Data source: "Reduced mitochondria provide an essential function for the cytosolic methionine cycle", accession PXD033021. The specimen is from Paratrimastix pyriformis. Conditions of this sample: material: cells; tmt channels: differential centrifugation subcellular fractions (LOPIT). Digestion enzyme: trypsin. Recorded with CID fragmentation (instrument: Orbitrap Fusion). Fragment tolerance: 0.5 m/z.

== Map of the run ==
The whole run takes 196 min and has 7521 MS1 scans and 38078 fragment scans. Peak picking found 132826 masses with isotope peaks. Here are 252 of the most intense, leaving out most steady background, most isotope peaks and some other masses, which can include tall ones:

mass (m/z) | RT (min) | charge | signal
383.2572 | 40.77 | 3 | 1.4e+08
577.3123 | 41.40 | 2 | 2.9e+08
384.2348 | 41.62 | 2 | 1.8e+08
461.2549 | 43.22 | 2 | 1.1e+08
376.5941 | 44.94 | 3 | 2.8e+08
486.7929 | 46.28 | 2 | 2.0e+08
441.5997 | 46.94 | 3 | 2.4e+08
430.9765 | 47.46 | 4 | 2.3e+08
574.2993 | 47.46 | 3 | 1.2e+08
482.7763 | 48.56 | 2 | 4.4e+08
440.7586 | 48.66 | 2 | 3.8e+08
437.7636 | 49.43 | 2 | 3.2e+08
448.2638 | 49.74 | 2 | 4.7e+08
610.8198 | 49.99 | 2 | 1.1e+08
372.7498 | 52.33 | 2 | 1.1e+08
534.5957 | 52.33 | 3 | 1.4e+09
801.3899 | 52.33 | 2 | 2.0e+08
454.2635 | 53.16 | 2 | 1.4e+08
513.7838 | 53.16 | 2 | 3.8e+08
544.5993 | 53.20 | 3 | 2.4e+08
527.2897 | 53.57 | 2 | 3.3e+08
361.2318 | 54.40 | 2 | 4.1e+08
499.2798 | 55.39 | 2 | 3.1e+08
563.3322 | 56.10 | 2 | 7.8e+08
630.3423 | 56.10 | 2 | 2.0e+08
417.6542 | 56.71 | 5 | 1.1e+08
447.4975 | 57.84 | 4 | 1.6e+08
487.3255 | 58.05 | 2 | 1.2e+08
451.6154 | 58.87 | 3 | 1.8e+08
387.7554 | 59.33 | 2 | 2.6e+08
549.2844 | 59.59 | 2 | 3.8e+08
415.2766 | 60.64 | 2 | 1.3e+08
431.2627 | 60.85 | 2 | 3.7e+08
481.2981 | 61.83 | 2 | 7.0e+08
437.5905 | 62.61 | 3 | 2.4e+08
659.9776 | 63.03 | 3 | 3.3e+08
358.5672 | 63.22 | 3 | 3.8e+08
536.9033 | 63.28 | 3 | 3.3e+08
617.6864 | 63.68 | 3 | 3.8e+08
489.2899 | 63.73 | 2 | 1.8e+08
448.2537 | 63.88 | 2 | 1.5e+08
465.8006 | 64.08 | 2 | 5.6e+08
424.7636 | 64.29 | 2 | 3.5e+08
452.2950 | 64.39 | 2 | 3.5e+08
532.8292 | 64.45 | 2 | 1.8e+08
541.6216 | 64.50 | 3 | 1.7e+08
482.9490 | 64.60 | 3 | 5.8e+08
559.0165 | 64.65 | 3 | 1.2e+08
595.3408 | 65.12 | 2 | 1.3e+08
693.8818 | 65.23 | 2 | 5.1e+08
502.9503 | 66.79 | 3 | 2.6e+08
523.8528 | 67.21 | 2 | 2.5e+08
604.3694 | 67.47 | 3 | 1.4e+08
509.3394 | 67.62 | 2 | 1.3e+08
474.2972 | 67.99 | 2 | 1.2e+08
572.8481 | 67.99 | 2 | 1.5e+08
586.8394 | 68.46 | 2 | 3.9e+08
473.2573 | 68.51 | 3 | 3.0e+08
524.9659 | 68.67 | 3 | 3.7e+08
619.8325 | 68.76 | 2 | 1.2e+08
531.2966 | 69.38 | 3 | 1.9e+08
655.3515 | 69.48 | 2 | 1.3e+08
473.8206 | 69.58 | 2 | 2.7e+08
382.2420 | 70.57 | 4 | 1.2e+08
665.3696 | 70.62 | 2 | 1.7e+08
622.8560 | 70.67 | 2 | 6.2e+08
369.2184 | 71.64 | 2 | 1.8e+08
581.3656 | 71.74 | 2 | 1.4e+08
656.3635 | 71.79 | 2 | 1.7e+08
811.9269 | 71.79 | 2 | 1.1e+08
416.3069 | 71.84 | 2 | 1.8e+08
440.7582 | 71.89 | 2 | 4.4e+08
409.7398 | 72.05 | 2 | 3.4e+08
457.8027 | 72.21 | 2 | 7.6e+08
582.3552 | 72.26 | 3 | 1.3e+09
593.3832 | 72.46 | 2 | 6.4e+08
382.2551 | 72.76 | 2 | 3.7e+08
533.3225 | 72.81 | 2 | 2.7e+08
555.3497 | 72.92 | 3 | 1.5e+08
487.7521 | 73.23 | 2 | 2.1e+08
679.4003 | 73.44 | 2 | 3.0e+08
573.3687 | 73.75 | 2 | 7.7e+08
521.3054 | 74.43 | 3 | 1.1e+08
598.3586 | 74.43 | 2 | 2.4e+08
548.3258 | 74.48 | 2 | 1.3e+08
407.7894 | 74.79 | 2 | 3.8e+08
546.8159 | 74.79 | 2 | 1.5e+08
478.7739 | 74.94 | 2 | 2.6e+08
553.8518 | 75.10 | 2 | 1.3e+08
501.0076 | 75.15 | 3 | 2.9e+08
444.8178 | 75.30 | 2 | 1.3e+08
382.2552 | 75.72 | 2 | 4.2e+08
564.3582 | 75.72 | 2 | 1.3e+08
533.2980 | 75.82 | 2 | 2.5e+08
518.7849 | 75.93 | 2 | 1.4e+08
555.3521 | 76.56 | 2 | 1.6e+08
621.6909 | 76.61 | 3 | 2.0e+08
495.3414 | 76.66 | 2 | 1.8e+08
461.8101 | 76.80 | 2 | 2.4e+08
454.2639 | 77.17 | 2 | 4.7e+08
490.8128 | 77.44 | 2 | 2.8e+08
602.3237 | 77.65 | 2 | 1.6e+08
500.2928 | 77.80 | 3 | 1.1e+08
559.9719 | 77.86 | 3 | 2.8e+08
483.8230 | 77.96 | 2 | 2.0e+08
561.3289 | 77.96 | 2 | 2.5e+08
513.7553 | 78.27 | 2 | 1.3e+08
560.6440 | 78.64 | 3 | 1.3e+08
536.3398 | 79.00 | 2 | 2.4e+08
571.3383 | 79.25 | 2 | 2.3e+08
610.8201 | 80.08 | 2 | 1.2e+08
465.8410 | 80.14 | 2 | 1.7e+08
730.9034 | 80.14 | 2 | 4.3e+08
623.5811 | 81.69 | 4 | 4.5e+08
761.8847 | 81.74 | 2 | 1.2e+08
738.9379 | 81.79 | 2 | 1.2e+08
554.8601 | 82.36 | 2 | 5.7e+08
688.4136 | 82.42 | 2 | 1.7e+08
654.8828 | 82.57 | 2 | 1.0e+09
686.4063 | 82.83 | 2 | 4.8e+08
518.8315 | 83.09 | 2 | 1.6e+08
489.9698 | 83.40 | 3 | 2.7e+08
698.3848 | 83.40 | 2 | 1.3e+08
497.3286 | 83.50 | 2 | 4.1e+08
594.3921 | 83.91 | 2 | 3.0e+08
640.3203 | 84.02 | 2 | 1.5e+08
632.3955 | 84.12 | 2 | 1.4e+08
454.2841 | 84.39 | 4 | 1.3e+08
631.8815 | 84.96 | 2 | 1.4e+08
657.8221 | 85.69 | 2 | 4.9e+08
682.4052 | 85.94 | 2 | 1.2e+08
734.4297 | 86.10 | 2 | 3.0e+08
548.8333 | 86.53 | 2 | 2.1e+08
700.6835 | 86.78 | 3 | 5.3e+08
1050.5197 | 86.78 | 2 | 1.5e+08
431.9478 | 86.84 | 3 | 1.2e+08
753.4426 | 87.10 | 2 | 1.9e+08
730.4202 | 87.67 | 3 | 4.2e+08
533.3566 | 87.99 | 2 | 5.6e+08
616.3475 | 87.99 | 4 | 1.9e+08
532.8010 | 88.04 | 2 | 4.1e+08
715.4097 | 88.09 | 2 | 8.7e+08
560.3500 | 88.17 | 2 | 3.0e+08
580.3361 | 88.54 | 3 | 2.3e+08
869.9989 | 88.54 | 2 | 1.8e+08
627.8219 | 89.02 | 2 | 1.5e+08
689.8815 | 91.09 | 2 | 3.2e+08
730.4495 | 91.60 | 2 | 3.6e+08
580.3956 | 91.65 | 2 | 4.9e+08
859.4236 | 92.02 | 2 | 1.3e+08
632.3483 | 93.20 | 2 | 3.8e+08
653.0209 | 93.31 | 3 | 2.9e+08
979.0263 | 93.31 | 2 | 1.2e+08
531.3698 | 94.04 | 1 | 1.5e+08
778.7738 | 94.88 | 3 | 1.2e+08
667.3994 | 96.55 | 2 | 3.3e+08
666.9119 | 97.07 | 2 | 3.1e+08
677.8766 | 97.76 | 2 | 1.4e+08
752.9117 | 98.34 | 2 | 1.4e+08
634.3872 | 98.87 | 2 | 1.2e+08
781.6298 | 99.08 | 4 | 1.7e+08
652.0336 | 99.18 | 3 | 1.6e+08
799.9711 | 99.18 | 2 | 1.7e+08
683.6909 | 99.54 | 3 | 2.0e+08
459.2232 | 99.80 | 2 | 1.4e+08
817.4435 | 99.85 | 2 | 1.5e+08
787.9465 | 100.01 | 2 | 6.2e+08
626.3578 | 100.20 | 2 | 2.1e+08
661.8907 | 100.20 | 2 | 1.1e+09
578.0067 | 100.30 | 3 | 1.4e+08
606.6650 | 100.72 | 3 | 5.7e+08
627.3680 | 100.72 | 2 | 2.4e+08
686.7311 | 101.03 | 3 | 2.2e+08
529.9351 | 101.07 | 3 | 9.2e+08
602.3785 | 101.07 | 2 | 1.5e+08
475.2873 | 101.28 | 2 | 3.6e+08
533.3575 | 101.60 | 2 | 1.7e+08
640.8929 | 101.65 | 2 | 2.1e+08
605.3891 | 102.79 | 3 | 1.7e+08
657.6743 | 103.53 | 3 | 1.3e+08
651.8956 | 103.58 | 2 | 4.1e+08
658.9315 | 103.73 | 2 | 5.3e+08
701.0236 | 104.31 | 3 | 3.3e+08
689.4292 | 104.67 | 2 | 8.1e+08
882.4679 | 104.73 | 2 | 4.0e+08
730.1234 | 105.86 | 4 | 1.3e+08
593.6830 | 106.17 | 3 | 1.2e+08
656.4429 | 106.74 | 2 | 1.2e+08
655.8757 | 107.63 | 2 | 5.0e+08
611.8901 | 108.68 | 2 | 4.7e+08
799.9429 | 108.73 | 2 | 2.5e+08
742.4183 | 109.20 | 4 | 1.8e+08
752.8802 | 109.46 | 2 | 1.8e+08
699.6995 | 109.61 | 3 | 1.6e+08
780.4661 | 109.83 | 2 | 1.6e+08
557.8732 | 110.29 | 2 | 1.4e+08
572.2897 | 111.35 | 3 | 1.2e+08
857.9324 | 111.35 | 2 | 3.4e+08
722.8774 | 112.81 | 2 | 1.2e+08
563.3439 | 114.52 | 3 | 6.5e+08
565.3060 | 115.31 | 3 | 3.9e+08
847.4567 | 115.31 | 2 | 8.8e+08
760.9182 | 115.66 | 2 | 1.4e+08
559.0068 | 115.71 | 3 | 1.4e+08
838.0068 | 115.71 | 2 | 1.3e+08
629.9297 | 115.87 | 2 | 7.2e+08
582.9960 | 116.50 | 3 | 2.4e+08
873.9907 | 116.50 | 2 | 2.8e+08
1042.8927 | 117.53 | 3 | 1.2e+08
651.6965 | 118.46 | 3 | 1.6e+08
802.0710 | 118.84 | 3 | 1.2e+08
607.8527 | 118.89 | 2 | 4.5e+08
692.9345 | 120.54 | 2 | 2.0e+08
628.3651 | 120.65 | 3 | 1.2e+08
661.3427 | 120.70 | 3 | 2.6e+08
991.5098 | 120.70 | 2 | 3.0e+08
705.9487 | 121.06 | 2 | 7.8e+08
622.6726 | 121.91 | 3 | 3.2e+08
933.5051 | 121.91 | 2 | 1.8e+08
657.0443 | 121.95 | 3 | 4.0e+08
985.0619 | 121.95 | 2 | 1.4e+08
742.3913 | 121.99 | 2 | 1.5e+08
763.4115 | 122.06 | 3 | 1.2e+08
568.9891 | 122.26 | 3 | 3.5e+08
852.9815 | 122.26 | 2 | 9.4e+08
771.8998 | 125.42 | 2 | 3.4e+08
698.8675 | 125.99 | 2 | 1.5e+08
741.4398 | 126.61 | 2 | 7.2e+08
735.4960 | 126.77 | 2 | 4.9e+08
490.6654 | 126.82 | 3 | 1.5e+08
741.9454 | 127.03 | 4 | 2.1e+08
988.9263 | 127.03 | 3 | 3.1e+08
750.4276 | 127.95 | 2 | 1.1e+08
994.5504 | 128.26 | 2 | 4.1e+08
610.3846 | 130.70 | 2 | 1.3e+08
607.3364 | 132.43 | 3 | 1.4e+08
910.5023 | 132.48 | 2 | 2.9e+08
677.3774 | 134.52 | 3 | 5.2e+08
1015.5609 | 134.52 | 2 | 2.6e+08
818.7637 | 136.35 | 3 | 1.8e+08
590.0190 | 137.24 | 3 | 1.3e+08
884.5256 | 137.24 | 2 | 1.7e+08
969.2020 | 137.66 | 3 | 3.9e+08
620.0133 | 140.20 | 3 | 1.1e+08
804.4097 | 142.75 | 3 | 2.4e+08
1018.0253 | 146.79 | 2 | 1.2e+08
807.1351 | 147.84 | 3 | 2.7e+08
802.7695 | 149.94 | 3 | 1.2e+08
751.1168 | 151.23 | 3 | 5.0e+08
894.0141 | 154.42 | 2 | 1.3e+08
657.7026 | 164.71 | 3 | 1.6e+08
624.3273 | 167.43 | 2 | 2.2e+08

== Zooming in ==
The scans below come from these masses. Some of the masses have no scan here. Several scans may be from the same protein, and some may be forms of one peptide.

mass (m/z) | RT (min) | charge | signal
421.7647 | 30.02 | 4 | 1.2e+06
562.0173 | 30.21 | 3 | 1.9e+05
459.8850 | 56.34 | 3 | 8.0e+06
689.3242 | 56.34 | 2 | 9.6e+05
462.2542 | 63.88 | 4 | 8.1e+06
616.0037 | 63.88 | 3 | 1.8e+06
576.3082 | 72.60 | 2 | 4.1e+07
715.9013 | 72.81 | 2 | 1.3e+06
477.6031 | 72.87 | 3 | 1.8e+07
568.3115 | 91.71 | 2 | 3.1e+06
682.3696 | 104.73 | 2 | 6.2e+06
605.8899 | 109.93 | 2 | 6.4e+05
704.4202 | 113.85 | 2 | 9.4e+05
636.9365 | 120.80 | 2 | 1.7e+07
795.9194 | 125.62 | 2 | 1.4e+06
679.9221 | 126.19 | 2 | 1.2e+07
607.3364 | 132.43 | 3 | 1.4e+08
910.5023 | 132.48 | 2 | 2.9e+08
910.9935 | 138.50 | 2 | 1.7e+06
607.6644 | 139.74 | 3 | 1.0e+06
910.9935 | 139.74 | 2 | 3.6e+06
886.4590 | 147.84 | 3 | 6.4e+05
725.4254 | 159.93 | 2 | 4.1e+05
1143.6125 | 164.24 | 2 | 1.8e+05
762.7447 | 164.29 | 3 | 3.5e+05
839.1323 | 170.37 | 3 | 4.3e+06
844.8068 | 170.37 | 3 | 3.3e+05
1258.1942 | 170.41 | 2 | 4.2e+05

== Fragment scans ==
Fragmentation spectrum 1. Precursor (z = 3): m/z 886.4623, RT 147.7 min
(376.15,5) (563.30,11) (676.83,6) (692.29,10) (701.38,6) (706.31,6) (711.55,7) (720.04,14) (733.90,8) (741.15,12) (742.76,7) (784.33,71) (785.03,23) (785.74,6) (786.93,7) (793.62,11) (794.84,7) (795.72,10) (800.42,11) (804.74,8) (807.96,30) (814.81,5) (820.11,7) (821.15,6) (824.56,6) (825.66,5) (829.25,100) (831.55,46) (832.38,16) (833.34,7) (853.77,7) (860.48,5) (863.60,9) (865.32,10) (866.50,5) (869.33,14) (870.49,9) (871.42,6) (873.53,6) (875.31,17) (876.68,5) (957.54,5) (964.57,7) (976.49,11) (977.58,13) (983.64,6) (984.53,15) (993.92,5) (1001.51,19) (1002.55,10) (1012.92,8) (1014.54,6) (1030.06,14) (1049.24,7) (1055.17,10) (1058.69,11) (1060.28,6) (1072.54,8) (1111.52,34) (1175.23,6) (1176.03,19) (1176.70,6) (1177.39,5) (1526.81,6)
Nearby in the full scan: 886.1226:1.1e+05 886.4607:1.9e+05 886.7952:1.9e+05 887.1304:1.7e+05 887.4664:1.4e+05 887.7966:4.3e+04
Putative peptide: [+229.1629]-VTANTFIIM[+15.9949]DSFALPVEGTETR
ID confidence: strong
Could also be: n/a
Protein: COP9 signalosome complex subunit 5 (PAPYR_10535, A0ABQ8U5U2)
Ions assigned:
563.30	y5+
692.29	y6+
720.04	b11++
785.03	y14++
793.62	b12++
820.11	b13-H2O++
829.25	b13++
863.60	b6+
876.68	b14-H2O++
976.49	b7+
984.53	y9-NH3+
1001.51	y9+
1002.55	y9+ M+1
1012.92	y18-H2O++
1072.54	y10+

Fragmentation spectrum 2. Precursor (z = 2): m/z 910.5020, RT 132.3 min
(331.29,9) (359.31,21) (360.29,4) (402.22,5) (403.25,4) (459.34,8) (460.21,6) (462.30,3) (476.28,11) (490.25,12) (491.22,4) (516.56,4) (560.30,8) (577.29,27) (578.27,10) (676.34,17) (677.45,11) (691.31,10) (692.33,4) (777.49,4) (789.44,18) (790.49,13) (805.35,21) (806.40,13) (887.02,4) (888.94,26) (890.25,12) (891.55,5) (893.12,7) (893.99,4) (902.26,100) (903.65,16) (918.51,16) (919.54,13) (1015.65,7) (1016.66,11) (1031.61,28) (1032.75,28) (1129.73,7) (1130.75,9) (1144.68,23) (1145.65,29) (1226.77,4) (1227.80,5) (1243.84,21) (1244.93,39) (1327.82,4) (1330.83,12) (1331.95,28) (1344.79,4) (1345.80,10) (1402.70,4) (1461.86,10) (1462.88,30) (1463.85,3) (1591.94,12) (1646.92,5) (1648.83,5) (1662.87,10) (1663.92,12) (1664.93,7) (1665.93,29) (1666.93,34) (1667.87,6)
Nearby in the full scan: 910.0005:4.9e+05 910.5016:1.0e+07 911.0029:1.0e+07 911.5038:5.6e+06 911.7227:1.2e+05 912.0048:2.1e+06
Putative peptide: [+229.1629]-EMSNNLLLVTGPFR
ID confidence: very strong
Could also be: n/a
Protein: 60S ribosomal protein L6-B (PAPYR_9642, A0ABQ8UDH0)
Ions assigned:
331.29	a1+
359.31	b1+
360.29	b1+ M+1
402.22	y3-NH3+
462.30	a2+
476.28	y4+
490.25	b2+
491.22	b2+ M+1
560.30	y5-NH3+ or b3-NH3+
577.29	b3+ or y5+
676.34	y6+
691.31	b4+
692.33	b4+ M+1
777.49	a5+
789.44	y7+
805.35	b5+
806.40	b5+ M+1
918.51	b6+
1015.65	y9+
1031.61	b7+
1129.73	y10+
1144.68	b8+
1243.84	y11+ or b9+
1327.82	b10-NH3+
1330.83	y12+
1344.79	b10+
1461.86	y13+

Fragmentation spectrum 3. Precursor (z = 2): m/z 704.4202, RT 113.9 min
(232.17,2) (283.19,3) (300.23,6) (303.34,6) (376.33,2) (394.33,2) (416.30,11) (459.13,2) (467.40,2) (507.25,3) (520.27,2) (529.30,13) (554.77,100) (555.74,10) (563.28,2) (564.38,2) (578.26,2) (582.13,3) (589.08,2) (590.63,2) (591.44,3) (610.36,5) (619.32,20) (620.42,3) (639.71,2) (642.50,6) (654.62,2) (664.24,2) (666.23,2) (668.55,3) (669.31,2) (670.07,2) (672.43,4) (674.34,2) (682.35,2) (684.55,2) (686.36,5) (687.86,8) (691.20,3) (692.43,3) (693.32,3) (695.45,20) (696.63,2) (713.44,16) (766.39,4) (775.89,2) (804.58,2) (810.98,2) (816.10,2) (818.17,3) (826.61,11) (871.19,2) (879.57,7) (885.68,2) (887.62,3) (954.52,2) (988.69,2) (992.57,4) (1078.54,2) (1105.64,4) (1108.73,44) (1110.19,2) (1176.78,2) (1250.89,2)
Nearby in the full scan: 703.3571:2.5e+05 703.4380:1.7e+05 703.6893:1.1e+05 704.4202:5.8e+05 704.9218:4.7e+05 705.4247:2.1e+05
Putative peptide: VAEPGQIAIILAGR
ID confidence: very strong
Could also be: n/a
Protein: 60S ribosomal protein L6-B (PAPYR_9642, A0ABQ8UDH0)
Ions assigned:
232.17	y2+
283.19	b3-NH3+
300.23	b3+
303.34	y3+
416.30	y4+
529.30	y5+
554.77	y11++
564.38	b6-H2O+
619.32	y12++
642.50	y6+
713.44	y7+
766.39	b8+
826.61	y8+
879.57	b9+
992.57	b10+
1105.64	b11+
1108.73	y11+
1176.78	b12+

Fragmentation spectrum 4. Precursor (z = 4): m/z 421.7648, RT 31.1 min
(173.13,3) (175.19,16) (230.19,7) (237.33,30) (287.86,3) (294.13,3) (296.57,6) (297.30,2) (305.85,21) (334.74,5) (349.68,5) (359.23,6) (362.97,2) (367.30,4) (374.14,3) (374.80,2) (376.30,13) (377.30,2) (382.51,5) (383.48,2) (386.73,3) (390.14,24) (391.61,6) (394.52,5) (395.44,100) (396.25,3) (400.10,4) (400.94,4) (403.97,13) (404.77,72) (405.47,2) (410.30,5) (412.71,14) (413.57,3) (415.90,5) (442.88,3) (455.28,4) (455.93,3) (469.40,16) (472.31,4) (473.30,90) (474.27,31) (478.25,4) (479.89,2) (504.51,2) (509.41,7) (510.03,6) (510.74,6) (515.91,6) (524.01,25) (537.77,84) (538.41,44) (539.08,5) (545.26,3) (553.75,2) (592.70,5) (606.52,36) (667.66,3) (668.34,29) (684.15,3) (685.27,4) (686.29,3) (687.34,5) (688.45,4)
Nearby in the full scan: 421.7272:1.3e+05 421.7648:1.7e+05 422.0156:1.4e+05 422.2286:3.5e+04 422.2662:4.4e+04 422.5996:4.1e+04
Putative peptide: [+229.1629]-K[+229.1629]HNVHHPK[+229.1629]
ID confidence: strong
Could also be: n/a
Protein: 60S ribosomal protein L29 (PAPYR_9767, A0ABQ8UAC0)
Ions assigned:
237.33	y2++
305.85	y3++
376.30	y1+
377.30	y1+ M+1
404.77	b6+++
469.40	b4++
473.30	y2+
474.27	y2+ M+1
537.77	b5++
606.52	b6++

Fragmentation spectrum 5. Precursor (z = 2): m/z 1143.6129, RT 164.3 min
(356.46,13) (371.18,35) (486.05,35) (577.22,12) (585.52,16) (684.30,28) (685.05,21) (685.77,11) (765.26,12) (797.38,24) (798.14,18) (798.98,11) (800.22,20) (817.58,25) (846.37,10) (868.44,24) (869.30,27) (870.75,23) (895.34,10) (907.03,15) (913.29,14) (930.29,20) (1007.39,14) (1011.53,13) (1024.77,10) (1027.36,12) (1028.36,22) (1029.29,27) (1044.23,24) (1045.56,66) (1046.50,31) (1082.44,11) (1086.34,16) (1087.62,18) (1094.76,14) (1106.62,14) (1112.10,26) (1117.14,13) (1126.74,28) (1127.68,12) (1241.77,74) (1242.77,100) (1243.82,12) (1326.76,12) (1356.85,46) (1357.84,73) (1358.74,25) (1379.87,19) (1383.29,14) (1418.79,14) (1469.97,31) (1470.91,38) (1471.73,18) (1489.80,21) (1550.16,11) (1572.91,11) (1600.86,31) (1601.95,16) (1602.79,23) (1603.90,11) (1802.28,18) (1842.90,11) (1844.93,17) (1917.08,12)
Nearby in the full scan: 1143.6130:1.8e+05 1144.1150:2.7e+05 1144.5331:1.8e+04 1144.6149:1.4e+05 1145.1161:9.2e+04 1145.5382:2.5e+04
Putative peptide: TQTLNQMLDPYLAIVVDPVR
ID confidence: very strong
Could also be: n/a
Protein: COP9 signalosome complex subunit 5 (PAPYR_10535, A0ABQ8U5U2)
Ions assigned:
371.18	y3+
486.05	y4+
585.52	y5+
684.30	y6+
797.38	y7+
800.22	b7-NH3+
817.58	b7+
868.44	y8+
913.29	b8-NH3+ or y16-H2O++
930.29	b8+
1027.36	b9-H2O+
1028.36	b9-NH3+
1029.29	y18++
1045.56	b9+
1046.50	b9+ M+1
1126.74	y10-H2O+
1127.68	y10-H2O+ M+1
1241.77	y11+
1356.85	y12+
1418.79	b12+
1469.97	y13+
1489.80	b13+
1600.86	y14+
1601.95	y14+ M+1
1602.79	b14+
1603.90	b14+ M+1
1842.90	y16+

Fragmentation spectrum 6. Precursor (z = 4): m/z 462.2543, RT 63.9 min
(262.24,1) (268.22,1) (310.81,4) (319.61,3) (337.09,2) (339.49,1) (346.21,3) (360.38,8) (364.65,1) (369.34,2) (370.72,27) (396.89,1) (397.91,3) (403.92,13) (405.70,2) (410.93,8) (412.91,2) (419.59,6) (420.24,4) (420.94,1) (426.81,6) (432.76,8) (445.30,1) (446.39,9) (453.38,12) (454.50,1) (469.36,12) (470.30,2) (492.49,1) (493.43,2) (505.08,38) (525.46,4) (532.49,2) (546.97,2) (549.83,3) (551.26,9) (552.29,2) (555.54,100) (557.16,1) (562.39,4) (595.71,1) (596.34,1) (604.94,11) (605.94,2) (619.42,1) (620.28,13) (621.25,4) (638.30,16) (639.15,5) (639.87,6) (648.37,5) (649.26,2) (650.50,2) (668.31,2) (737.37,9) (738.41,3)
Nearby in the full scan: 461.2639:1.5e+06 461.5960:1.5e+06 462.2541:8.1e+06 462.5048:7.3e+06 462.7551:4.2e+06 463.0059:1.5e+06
Putative peptide: [+229.1629]-SSFSVTAIRPHQMR
ID confidence: very strong
Could also be: n/a
Protein: 60S ribosomal protein L6-B (PAPYR_9642, A0ABQ8UDH0)
Ions assigned:
370.72	y9+++
432.76	y11+++
446.39	b7-H2O++
469.36	y7++
505.08	y8++
551.26	b3+
552.29	b3+ M+1
555.54	y9++
604.94	y10++
620.28	b4-H2O+
621.25	b4-H2O+ M+1
638.30	b4+ or b10++
648.37	y11++
737.37	b5+
738.41	b5+ M+1

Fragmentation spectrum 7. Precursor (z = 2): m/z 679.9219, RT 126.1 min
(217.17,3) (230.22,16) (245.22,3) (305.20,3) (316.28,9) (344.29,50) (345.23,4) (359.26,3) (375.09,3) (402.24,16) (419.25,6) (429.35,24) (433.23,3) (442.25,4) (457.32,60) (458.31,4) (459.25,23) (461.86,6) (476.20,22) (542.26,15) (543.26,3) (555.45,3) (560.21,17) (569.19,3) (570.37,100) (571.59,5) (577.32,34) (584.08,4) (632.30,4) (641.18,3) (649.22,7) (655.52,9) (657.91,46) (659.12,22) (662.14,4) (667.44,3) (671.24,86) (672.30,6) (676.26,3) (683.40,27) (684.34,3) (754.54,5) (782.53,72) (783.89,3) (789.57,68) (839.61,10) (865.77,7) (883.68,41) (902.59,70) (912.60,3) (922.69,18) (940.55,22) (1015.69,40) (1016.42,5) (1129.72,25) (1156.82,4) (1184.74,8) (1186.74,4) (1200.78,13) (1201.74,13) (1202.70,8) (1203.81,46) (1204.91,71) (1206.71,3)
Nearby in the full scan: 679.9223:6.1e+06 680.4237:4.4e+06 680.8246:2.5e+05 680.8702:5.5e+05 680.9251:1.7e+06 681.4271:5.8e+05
Relative to scan 2, this peptide measures about 461.16 Da lighter. The peaks in common include scan 2's y4+, y6+, y7+ and y9+. Moved by the same mass: scan 2's b5+ to 344.29 (b1+ here), b6+ to 457.32 (b2+ here), b7+ to 570.37 (b3+ here), b8+ to 683.40 (b4+ here), b10+ to 883.68 (b6+ here).
Putative peptide: [+229.1629]-NLLLVTGPFR
ID confidence: very strong
Could also be: n/a
Protein: 60S ribosomal protein L6-B (PAPYR_9642, A0ABQ8UDH0)
Ions assigned:
305.20	y2-NH3+
316.28	a1+
344.29	b1+
402.24	y3-NH3+
419.25	y3+
429.35	a2+
457.32	b2+
459.25	y4-NH3+
476.20	y4+
542.26	a3+
560.21	y5-NH3+
570.37	b3+
577.32	y5+
655.52	a4+
671.24	parent-H2O++
676.26	y6+
683.40	b4+
684.34	b4+ M+1
754.54	a5+
782.53	b5+
789.57	y7+
865.77	b6-H2O+
883.68	b6+
902.59	y8+
912.60	a7+
922.69	b7-H2O+
940.55	b7+
1015.69	y9+
1156.82	a9+
1184.74	b9+

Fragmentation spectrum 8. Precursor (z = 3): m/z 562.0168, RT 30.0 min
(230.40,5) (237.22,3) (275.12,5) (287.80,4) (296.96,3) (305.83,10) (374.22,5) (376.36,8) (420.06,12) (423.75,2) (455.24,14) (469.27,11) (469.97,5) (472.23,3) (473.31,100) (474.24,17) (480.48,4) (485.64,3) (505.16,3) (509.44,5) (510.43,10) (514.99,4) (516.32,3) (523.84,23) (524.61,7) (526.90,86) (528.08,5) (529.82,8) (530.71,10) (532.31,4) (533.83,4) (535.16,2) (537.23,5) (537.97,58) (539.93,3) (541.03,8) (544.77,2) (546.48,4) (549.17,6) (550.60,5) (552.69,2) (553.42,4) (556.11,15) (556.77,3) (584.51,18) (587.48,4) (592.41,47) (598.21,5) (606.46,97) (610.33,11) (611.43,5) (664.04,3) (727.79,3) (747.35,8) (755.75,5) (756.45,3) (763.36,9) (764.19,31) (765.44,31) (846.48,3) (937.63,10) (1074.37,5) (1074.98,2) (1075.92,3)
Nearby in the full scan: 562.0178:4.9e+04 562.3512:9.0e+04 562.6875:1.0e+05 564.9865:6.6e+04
The same neutral mass as scan 4, at another charge. Shared peaks include scan 4's b4++, b5++, b6++, y1+, y2+ and y3++.
Putative peptide: [+229.1629]-K[+229.1629]HNVHHPK[+229.1629]
ID confidence: very strong
Could also be: n/a
Protein: 60S ribosomal protein L29 (PAPYR_9767, A0ABQ8UAC0)
Ions assigned:
305.83	y3++
374.22	y4++
376.36	y1+
420.06	b3++
423.75	y5++
455.24	y2-H2O+
469.27	b4++
473.31	y2+
474.24	y2+ M+1
537.97	b5++
556.11	parent-H2O+++
587.48	b1+
592.41	y3-H2O+
606.46	b6++
610.33	y3+
611.43	y3+ M+1
747.35	y4+
846.48	y5+
937.63	b4+

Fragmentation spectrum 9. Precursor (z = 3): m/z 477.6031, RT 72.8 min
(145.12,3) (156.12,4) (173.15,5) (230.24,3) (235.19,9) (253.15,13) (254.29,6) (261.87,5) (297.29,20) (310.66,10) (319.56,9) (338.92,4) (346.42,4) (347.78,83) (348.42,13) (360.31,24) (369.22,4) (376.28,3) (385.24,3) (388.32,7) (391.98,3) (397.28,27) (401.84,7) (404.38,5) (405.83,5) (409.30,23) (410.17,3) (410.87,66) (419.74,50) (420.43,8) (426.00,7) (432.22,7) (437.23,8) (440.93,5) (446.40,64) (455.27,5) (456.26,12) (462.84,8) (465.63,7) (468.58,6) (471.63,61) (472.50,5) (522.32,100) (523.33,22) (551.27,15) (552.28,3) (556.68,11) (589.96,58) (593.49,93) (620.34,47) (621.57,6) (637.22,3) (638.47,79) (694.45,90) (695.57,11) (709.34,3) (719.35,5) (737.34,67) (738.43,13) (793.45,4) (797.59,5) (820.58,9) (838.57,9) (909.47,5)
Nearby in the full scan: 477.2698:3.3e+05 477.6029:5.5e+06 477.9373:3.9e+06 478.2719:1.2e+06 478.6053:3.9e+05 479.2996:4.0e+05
Against scan 6, the neutral mass is about 415.20 Da lighter. Recurring here: that scan's b3+ and b5+. Moved by the same mass, divided by the ion's charge: scan 6's y8++ to 297.29 (y5++ here), y9++ to 347.78 (y6++ here), y10++ to 397.28 (y7++ here), y11++ to 440.93 (y8++ here).
Putative peptide: [+229.1629]-SSFSVTAIRPH
ID confidence: very strong
Could also be: n/a
Protein: 60S ribosomal protein L6-B (PAPYR_9642, A0ABQ8UDH0)
Ions assigned:
156.12	y1+
235.19	y2-H2O+
253.15	y2+
297.29	y5++
347.78	y6++
360.31	b5-H2O++
369.22	b5++
376.28	a2+
397.28	y7++
404.38	b2+
409.30	y3+
410.17	y3+ M+1
410.87	b6-H2O++
419.74	b6++
440.93	y8++
446.40	b7-H2O++
455.27	b7++
471.63	parent-H2O+++
522.32	y4+
551.27	b3+
552.28	b3+ M+1
589.96	b9++
593.49	y5+
620.34	b4-H2O+
638.47	b10++ or b4+
694.45	y6+
695.57	y6+ M+1
737.34	b5+
738.43	b5+ M+1
793.45	y7+
838.57	b6+
909.47	b7+

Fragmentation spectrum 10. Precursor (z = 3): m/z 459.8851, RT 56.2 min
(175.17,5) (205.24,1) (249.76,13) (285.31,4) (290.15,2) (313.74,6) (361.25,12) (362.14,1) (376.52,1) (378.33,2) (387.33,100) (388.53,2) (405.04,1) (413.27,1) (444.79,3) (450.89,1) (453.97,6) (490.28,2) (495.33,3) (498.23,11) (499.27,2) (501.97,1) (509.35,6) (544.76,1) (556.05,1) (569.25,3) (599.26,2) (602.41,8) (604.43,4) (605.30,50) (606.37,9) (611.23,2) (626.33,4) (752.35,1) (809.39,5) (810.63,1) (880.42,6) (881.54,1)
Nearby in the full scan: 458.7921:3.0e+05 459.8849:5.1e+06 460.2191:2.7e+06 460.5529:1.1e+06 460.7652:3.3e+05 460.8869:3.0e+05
Putative peptide: [+229.1629]-MEDFGAHADR
ID confidence: very strong
Could also be: n/a
Protein: COP9 signalosome complex subunit 5 (PAPYR_10535, A0ABQ8U5U2)
Ions assigned:
175.17	y1+
249.76	y4++
285.31	y5++
313.74	y6++
361.25	y3+ or b1+
378.33	y7-H2O++
387.33	y7++
444.79	y8++
453.97	parent-H2O+++
490.28	b2+
498.23	y4+
499.27	y4+ M+1
569.25	y5+
602.41	b9++
605.30	b3+
606.37	b3+ M+1
626.33	y6+
752.35	b4+
809.39	b5+
880.42	b6+
881.54	b6+ M+1

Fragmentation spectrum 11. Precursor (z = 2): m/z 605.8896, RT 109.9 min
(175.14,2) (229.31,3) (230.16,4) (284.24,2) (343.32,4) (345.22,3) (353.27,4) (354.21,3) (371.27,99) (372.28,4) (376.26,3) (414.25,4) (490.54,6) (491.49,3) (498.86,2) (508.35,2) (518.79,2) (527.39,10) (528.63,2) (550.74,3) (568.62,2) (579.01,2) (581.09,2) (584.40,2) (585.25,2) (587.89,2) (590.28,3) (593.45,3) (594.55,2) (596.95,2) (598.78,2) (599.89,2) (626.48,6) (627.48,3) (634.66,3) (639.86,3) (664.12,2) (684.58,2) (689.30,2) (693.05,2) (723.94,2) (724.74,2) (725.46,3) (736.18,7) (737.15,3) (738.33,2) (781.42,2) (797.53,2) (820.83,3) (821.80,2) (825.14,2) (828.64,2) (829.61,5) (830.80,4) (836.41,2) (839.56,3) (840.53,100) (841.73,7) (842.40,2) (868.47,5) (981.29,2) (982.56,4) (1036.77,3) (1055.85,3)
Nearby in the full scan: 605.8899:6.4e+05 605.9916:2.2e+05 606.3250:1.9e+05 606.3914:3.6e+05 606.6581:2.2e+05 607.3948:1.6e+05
Relative to scan 5, this peptide measures about 1075.45 Da lighter. Recurring here: scan 5's y3+, y7+ and y8+. Moved by the same mass: scan 5's b12+ to 343.32 (b1+ here), b13+ to 414.25 (b2+ here), b14+ to 527.39 (b3+ here).
Putative peptide: [+229.1629]-LAIVVDPVR
ID confidence: very strong
Could also be: n/a
Protein: COP9 signalosome complex subunit 5 (PAPYR_10535, A0ABQ8U5U2)
Ions assigned:
175.14	y1+
343.32	b1+
353.27	y3-H2O+
371.27	y3+
372.28	y3+ M+1
414.25	b2+
527.39	b3+
626.48	b4+
627.48	b4+ M+1
725.46	b5+
797.53	y7+
840.53	b6+
841.73	b6+ M+1
868.47	y8+
1036.77	b8+

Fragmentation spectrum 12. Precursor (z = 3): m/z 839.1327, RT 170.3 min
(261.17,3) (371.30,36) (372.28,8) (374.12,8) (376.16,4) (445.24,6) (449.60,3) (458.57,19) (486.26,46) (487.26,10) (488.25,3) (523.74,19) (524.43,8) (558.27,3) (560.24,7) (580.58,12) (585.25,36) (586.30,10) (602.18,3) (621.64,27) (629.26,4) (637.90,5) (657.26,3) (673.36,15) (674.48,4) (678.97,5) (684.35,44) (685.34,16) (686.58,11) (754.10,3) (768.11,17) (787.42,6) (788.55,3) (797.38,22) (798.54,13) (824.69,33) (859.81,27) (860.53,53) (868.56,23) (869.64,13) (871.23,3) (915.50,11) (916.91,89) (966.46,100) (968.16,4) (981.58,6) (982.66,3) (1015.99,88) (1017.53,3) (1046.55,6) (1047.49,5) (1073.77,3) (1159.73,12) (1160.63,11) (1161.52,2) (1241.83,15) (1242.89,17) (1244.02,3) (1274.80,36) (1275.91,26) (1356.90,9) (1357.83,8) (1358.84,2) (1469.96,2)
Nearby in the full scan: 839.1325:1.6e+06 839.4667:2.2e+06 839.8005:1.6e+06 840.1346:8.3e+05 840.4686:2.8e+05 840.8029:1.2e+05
Compared with scan 5, the neutral mass is about 229.17 Da heavier. Shared peaks include that scan's y4+, y5+, y6+, y7+, y8+, y11+, y12+ and y13+. Shifted by that mass: that scan's b7+ to 1046.55, b8+ to 1159.73, b9+ to 1274.80.
Putative peptide: [+229.1629]-TQTLNQMLDPYLAIVVDPVR
ID confidence: very strong
Could also be: n/a
Protein: COP9 signalosome complex subunit 5 (PAPYR_10535, A0ABQ8U5U2)
Ions assigned:
371.30	y3+
372.28	y3+ M+1
458.57	b6++
486.26	y4+
487.26	y4+ M+1
560.24	b3+
580.58	b8++
585.25	y5+
586.30	y5+ M+1
621.64	y11++
673.36	b4+
674.48	b4+ M+1
678.97	y12++
684.35	y6+
685.34	y6+ M+1
768.11	b11++
787.42	b5+
788.55	b5+ M+1
797.38	y7+
798.54	y7+ M+1
824.69	b12++
859.81	b13++
868.56	y8+
869.64	y8+ M+1
915.50	b6+
916.91	b14++
966.46	b15++
981.58	y9+
982.66	y9+ M+1
1015.99	b16++
1046.55	b7+
1047.49	b7+ M+1
1159.73	b8+
1160.63	b8+ M+1
1241.83	y11+
1274.80	b9+
1275.91	b9+ M+1
1356.90	y12+
1357.83	y12+ M+1
1469.96	y13+

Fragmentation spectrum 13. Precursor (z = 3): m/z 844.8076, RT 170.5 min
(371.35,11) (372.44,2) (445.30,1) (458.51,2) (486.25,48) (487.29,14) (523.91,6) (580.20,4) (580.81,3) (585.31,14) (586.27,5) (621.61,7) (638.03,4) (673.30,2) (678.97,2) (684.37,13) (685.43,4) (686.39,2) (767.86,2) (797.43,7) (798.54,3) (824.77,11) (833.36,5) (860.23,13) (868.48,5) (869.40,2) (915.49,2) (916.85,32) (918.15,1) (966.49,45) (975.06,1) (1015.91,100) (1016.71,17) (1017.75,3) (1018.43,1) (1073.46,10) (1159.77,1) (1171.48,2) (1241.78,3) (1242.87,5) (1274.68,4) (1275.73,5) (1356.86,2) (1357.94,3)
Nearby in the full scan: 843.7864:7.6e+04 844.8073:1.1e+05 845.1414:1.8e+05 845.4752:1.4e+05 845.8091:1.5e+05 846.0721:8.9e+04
Putative peptide: [+229.1629]-TQTLNQM[+15.9949]LDPYLAIVVDPVR isolated at M+1
ID confidence: moderate
Could also be: [+229.1629]-TQTLN[+0.9840]QM[+15.9949]LDPYLAIVVDPVR - very weak
Protein: COP9 signalosome complex subunit 5 (PAPYR_10535, A0ABQ8U5U2)
Ions assigned, taking the likeliest candidate:
371.35	y3+
372.44	y3+ M+1
486.25	y4+
487.29	y4+ M+1
585.31	y5+
586.27	y5+ M+1
621.61	y11++
673.30	b4+
678.97	y12++
684.37	y6+
797.43	y7+
798.54	y7+ M+1
868.48	y8+
869.40	y8+ M+1
915.49	b6+
1241.78	y11+
1356.86	y12+

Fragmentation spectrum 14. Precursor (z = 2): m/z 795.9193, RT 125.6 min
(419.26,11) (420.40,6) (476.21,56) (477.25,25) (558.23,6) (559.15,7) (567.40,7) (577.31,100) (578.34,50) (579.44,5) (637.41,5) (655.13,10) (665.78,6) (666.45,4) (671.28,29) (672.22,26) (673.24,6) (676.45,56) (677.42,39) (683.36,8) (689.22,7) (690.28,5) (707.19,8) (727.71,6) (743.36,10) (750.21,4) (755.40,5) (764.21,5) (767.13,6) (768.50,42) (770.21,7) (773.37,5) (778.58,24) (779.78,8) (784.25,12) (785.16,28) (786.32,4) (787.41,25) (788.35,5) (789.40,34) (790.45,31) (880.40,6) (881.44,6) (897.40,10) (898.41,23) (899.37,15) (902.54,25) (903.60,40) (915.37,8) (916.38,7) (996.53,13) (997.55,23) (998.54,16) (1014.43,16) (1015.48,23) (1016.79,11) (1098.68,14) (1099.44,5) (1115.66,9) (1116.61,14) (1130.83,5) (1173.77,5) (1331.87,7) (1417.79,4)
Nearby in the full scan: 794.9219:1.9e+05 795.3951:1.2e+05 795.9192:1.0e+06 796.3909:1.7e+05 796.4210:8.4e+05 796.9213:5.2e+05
Against scan 2, the neutral mass is about 229.17 Da lighter. Recurring here: scan 2's y4+, y6+, y7+ and y9+. Moved by the same mass: that scan's b6+ to 689.22, b8+ to 915.37, b10+ to 1115.66.
Putative peptide: EMSNNLLLVTGPFR
ID confidence: very strong
Could also be: n/a
Protein: 60S ribosomal protein L6-B (PAPYR_9642, A0ABQ8UDH0)
Ions assigned:
419.26	y3+
476.21	y4+
558.23	b5-H2O+
559.15	b5-NH3+
577.31	y5+
578.34	y5+ M+1
665.78	y12++
671.28	b6-H2O+
676.45	y6+
689.22	b6+
784.25	b7-H2O+
789.40	y7+
897.40	b8-H2O+
898.41	b8-NH3+
899.37	b8-NH3+ M+1
902.54	y8+
915.37	b8+
996.53	b9-H2O+
997.55	y9-H2O+ or b9-NH3+
1014.43	b9+
1015.48	y9+
1115.66	b10+

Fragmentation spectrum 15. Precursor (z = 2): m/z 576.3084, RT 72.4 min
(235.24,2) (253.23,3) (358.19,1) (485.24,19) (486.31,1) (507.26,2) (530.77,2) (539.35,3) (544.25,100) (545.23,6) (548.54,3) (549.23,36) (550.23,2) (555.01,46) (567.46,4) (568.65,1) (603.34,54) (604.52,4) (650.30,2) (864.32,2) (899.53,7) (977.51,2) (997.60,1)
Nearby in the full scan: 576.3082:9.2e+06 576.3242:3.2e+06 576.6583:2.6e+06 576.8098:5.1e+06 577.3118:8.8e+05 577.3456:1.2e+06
Putative peptide: [+229.1629]-GM[+15.9949]DPAFLR
ID confidence: strong
Could also be: n/a
Protein: 60S ribosomal protein L29 (PAPYR_9767, A0ABQ8UAC0)
Ions assigned:
549.23	b3+
550.23	b3+ M+1
567.46	parent-H2O++
603.34	y5+
604.52	y5+ M+1
864.32	b6+
977.51	b7+

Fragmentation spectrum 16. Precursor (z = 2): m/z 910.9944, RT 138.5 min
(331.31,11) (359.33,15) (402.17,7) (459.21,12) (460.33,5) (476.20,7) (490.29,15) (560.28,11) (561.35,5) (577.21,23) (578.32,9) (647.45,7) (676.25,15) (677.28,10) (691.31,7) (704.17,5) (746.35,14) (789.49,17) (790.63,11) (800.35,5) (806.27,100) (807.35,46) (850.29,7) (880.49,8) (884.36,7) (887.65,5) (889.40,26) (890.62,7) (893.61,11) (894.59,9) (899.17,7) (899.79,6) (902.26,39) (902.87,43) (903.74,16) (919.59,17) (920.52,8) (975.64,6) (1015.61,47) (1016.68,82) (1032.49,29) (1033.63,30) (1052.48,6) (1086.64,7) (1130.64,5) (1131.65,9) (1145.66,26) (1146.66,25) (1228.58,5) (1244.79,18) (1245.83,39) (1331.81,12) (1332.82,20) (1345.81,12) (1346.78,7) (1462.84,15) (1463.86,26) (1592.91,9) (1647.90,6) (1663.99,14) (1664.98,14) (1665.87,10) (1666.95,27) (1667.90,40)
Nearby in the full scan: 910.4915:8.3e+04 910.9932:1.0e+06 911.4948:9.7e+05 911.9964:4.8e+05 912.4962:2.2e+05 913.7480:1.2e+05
Relative to scan 2, this peptide measures about 0.98 Da heavier. The peaks in common include that scan's b1+, b2+, b4+, y4+, y6+, y7+ and y9+.
Putative peptide: [+229.1629]-EMSNN[+0.9840]LLLVTGPFR
ID confidence: very strong
Could also be: n/a
Protein: 60S ribosomal protein L6-B (PAPYR_9642, A0ABQ8UDH0)
Ions assigned:
331.31	a1+
359.33	b1+
402.17	y3-NH3+
459.21	y4-NH3+
460.33	y4-NH3+ M+1
476.20	y4+
490.29	b2+
560.28	y5-NH3+ or b3-NH3+
577.21	y5+ or b3+
676.25	y6+
691.31	b4+
789.49	y7+
790.63	y7+ M+1
806.27	b5+
807.35	b5+ M+1
902.26	parent-H2O++
919.59	b6+
920.52	b6+ M+1
1015.61	y9+
1032.49	b7+
1130.64	y10+
1145.66	b8+
1244.79	y11+ or b9+
1331.81	y12+
1345.81	b10+
1346.78	b10+ M+1
1462.84	y13+

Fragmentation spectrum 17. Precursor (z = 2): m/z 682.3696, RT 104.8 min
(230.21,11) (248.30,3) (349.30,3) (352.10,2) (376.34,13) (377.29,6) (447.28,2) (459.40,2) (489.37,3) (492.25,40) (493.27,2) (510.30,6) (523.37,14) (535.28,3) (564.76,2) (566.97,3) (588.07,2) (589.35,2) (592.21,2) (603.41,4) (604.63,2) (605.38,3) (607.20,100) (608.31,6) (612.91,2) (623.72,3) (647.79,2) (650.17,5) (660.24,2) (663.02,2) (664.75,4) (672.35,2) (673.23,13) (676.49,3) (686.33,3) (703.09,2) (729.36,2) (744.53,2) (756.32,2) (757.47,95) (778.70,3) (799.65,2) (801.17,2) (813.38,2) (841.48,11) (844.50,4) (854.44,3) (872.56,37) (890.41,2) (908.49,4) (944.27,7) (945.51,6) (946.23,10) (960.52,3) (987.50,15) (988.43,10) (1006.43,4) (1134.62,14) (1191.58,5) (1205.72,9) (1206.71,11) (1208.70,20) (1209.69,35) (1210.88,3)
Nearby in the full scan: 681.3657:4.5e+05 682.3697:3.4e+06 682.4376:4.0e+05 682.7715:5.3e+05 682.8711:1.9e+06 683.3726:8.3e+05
Putative peptide: [+229.1629]-FDDAYFK[+229.1629]
ID confidence: very strong
Could also be: n/a
Protein: 60S ribosomal protein L6-B (PAPYR_9642, A0ABQ8UDH0)
Ions assigned:
349.30	a1+
376.34	y1+
377.29	b1+
492.25	b2+
493.27	b2+ M+1
523.37	y2+
589.35	b3-H2O+
607.20	b3+
608.31	b3+ M+1
660.24	b4-H2O+
673.23	parent-H2O++
686.33	y3+
757.47	y4+
813.38	a5+
841.48	b5+
854.44	y5-H2O+
872.56	y5+
960.52	a6+
987.50	y6+

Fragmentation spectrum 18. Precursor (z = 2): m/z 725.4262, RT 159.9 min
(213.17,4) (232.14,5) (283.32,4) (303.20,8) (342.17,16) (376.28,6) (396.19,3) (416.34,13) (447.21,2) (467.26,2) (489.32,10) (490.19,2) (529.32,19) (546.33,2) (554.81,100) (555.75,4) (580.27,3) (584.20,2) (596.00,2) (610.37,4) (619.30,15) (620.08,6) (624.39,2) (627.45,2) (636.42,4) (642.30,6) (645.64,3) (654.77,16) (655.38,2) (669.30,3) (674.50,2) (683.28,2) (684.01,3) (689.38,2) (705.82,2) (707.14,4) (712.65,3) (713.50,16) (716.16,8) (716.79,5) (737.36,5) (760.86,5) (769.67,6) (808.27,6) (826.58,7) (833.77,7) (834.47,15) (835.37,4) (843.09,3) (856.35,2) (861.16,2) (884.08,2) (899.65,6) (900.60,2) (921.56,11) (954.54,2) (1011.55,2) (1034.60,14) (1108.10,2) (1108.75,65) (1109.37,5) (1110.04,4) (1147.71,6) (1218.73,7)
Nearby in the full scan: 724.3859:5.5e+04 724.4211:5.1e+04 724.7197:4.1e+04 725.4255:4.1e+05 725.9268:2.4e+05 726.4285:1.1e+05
Relative to scan 3, this peptide measures about 42.01 Da heavier. The peaks in common include that scan's y3+, y4+, y5+, y7+, y8+, y11+, y11++ and y12++. Moved by the same mass: scan 3's b3+ to 342.17, b9+ to 921.56, b10+ to 1034.60, b11+ to 1147.71, b12+ to 1218.73.
Putative peptide: [+42.0106]-VAEPGQIAIILAGR
ID confidence: very strong
Could also be: n/a
Protein: 60S ribosomal protein L6-B (PAPYR_9642, A0ABQ8UDH0)
Ions assigned:
213.17	b2+
232.14	y2+
303.20	y3+
342.17	b3+
416.34	y4+
529.32	y5+
554.81	y11++
619.30	y12++
654.77	y13++
713.50	y7+
737.36	b7+
826.58	y8+
921.56	b9+
954.54	y9+
1034.60	b10+
1108.75	y11+
1147.71	b11+
1218.73	b12+

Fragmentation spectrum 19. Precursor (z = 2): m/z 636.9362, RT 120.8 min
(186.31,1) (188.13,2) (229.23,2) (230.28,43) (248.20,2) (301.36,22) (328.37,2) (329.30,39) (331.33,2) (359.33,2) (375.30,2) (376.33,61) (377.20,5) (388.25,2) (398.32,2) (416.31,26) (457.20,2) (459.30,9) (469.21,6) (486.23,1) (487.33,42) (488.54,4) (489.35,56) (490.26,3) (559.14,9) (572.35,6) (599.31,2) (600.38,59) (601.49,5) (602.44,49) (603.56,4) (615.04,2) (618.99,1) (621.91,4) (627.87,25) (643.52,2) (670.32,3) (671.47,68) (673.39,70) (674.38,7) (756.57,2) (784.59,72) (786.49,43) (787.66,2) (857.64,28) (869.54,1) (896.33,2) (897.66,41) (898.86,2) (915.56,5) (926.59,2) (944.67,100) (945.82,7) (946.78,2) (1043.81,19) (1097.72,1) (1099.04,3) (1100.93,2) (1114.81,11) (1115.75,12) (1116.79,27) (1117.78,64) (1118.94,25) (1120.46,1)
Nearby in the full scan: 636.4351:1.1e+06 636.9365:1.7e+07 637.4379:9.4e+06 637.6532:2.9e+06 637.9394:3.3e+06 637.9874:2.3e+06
Putative peptide: [+229.1629]-VSALALLK[+229.1629]
ID confidence: very strong
Could also be: n/a
Protein: COP9 signalosome complex subunit 5 (PAPYR_10535, A0ABQ8U5U2)
Ions assigned:
301.36	a1+
329.30	b1+
359.33	y1-NH3+
376.33	y1+
377.20	y1+ M+1
398.32	b2-H2O+
416.31	b2+
459.30	a3+
469.21	b3-H2O+
487.33	b3+
489.35	y2+
490.26	y2+ M+1
572.35	a4+
600.38	b4+
601.49	b4+ M+1
602.44	y3+
603.56	y3+ M+1
627.87	parent-H2O++
643.52	a5+
671.47	b5+
673.39	y4+
674.38	y4+ M+1
784.59	b6+
786.49	y5+
787.66	y5+ M+1
857.64	y6+
897.66	b7+
944.67	y7+
945.82	y7+ M+1

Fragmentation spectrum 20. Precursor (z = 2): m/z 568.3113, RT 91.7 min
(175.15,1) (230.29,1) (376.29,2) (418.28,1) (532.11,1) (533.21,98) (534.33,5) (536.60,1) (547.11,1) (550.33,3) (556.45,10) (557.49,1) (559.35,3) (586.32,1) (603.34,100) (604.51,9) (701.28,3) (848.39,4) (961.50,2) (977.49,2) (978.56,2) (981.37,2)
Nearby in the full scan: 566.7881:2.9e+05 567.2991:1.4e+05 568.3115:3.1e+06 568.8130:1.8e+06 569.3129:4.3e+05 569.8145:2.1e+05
Against scan 15, this peptide measures about 15.99 Da lighter. Shared peaks include that scan's y5+. Moved by the same mass: that scan's b3+ to 533.21, b6+ to 848.39, b7+ to 961.50.
Putative peptide: [+229.1629]-GMDPAFLR
ID confidence: very strong
Could also be: n/a
Protein: 60S ribosomal protein L29 (PAPYR_9767, A0ABQ8UAC0)
Ions assigned:
175.15	y1+
533.21	b3+
534.33	b3+ M+1
559.35	parent-H2O++
603.34	y5+
604.51	y5+ M+1
848.39	b6+
961.50	b7+

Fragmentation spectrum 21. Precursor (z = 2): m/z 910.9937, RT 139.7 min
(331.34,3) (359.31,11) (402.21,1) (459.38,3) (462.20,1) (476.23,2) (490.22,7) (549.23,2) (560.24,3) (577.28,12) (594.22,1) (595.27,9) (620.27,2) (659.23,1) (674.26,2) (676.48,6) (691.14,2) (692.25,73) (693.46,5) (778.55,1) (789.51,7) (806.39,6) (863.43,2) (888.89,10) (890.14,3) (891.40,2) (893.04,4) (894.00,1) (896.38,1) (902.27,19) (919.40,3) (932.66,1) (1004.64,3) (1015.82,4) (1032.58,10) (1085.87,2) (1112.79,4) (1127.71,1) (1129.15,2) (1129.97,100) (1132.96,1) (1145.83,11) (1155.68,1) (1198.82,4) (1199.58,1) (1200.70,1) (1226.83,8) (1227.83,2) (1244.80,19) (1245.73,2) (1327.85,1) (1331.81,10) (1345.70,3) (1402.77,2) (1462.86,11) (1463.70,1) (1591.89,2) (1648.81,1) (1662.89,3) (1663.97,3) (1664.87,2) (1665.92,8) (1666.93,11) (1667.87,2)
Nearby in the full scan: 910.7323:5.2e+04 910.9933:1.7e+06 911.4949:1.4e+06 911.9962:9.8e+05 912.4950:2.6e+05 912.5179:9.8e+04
The same precursor as scan 16. A modification may sit on another residue here, which would move the fragments between the two sites. Shared peaks include scan 16's b7+, b8+, b10+, y4+, y6+, y9+, y12+ and y13+.
Putative peptide: [+229.1629]-EMSN[+0.9840]NLLLVTGPFR
ID confidence: strong
Could also be: n/a
Protein: 60S ribosomal protein L6-B (PAPYR_9642, A0ABQ8UDH0)
Ions assigned:
331.34	a1+
359.31	b1+
459.38	y4-NH3+
476.23	y4+
490.22	b2+
577.28	b3+ or y5+
674.26	b4-H2O+
676.48	y6+
692.25	b4+
806.39	b5+
891.40	a6+
902.27	parent-H2O++
919.40	b6+
1004.64	a7+
1015.82	y9+
1032.58	b7+
1112.79	y10-NH3+
1127.71	b8-H2O+
1129.97	y10+
1145.83	b8+
1244.80	y11+ or b9+
1331.81	y12+
1345.70	b10+
1402.77	b11+
1462.86	y13+
1463.70	y13+ M+1

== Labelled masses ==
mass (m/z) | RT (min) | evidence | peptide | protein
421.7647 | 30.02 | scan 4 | [+229.1629]-K[+229.1629]HNVHHPK[+229.1629] | 60S ribosomal protein L29 (A0ABQ8UAC0)
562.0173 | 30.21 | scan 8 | [+229.1629]-K[+229.1629]HNVHHPK[+229.1629] | 60S ribosomal protein L29 (A0ABQ8UAC0)
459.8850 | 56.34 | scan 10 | [+229.1629]-MEDFGAHADR | COP9 signalosome complex subunit 5 (A0ABQ8U5U2)
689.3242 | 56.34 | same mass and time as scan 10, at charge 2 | [+229.1629]-MEDFGAHADR | COP9 signalosome complex subunit 5 (A0ABQ8U5U2)
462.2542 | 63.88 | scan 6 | [+229.1629]-SSFSVTAIRPHQMR | 60S ribosomal protein L6-B (A0ABQ8UDH0)
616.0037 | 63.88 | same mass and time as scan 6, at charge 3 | [+229.1629]-SSFSVTAIRPHQMR | 60S ribosomal protein L6-B (A0ABQ8UDH0)
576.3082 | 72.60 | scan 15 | [+229.1629]-GM[+15.9949]DPAFLR | 60S ribosomal protein L29 (A0ABQ8UAC0)
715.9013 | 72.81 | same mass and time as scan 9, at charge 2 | [+229.1629]-SSFSVTAIRPH | 60S ribosomal protein L6-B (A0ABQ8UDH0)
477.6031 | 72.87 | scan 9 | [+229.1629]-SSFSVTAIRPH | 60S ribosomal protein L6-B (A0ABQ8UDH0)
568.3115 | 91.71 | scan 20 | [+229.1629]-GMDPAFLR | 60S ribosomal protein L29 (A0ABQ8UAC0)
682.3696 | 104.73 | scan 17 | [+229.1629]-FDDAYFK[+229.1629] | 60S ribosomal protein L6-B (A0ABQ8UDH0)
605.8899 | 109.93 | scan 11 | [+229.1629]-LAIVVDPVR | COP9 signalosome complex subunit 5 (A0ABQ8U5U2)
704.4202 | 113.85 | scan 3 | VAEPGQIAIILAGR | 60S ribosomal protein L6-B (A0ABQ8UDH0)
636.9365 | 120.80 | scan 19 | [+229.1629]-VSALALLK[+229.1629] | COP9 signalosome complex subunit 5 (A0ABQ8U5U2)
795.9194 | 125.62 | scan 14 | EMSNNLLLVTGPFR | 60S ribosomal protein L6-B (A0ABQ8UDH0)
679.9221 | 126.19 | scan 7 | [+229.1629]-NLLLVTGPFR | 60S ribosomal protein L6-B (A0ABQ8UDH0)
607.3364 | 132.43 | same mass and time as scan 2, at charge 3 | [+229.1629]-EMSNNLLLVTGPFR | 60S ribosomal protein L6-B (A0ABQ8UDH0)
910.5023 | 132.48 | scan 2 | [+229.1629]-EMSNNLLLVTGPFR | 60S ribosomal protein L6-B (A0ABQ8UDH0)
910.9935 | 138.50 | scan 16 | [+229.1629]-EMSNN[+0.9840]LLLVTGPFR | 60S ribosomal protein L6-B (A0ABQ8UDH0)
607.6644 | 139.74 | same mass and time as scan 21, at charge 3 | [+229.1629]-EMSN[+0.9840]NLLLVTGPFR | 60S ribosomal protein L6-B (A0ABQ8UDH0)
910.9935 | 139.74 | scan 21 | [+229.1629]-EMSN[+0.9840]NLLLVTGPFR | 60S ribosomal protein L6-B (A0ABQ8UDH0)
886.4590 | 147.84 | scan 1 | [+229.1629]-VTANTFIIM[+15.9949]DSFALPVEGTETR | COP9 signalosome complex subunit 5 (A0ABQ8U5U2)
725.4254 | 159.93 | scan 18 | [+42.0106]-VAEPGQIAIILAGR | 60S ribosomal protein L6-B (A0ABQ8UDH0)
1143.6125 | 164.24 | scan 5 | TQTLNQMLDPYLAIVVDPVR | COP9 signalosome complex subunit 5 (A0ABQ8U5U2)
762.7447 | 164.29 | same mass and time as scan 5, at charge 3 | TQTLNQMLDPYLAIVVDPVR | COP9 signalosome complex subunit 5 (A0ABQ8U5U2)
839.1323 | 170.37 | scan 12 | [+229.1629]-TQTLNQMLDPYLAIVVDPVR | COP9 signalosome complex subunit 5 (A0ABQ8U5U2)
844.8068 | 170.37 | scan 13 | [+229.1629]-TQTLNQM[+15.9949]LDPYLAIVVDPVR isolated at M+1 (uncertain) | COP9 signalosome complex subunit 5 (A0ABQ8U5U2)
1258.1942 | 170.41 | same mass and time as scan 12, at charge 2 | [+229.1629]-TQTLNQMLDPYLAIVVDPVR | COP9 signalosome complex subunit 5 (A0ABQ8U5U2)

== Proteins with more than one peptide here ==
- Scans 1, 5, 10, 11, 12, 13 and 19: 5 peptides of COP9 signalosome complex subunit 5 (PAPYR_10535, A0ABQ8U5U2). These scans cover residues 42-49, 70-91, 139-158 and 194-203 of its 306 residues.
- Scans 2, 3, 6, 7, 9, 14, 16, 17, 18 and 21: 6 peptides of 60S ribosomal protein L6-B (PAPYR_9642, A0ABQ8UDH0). These scans cover residues 2-15, 26-39, 70-76 and 131-144 of its 145 residues.
- Scans 4, 8, 15 and 20: 2 peptides of 60S ribosomal protein L29 (PAPYR_9767, A0ABQ8UAC0). These scans cover residues 68-75 and 82-89 of its 95 residues.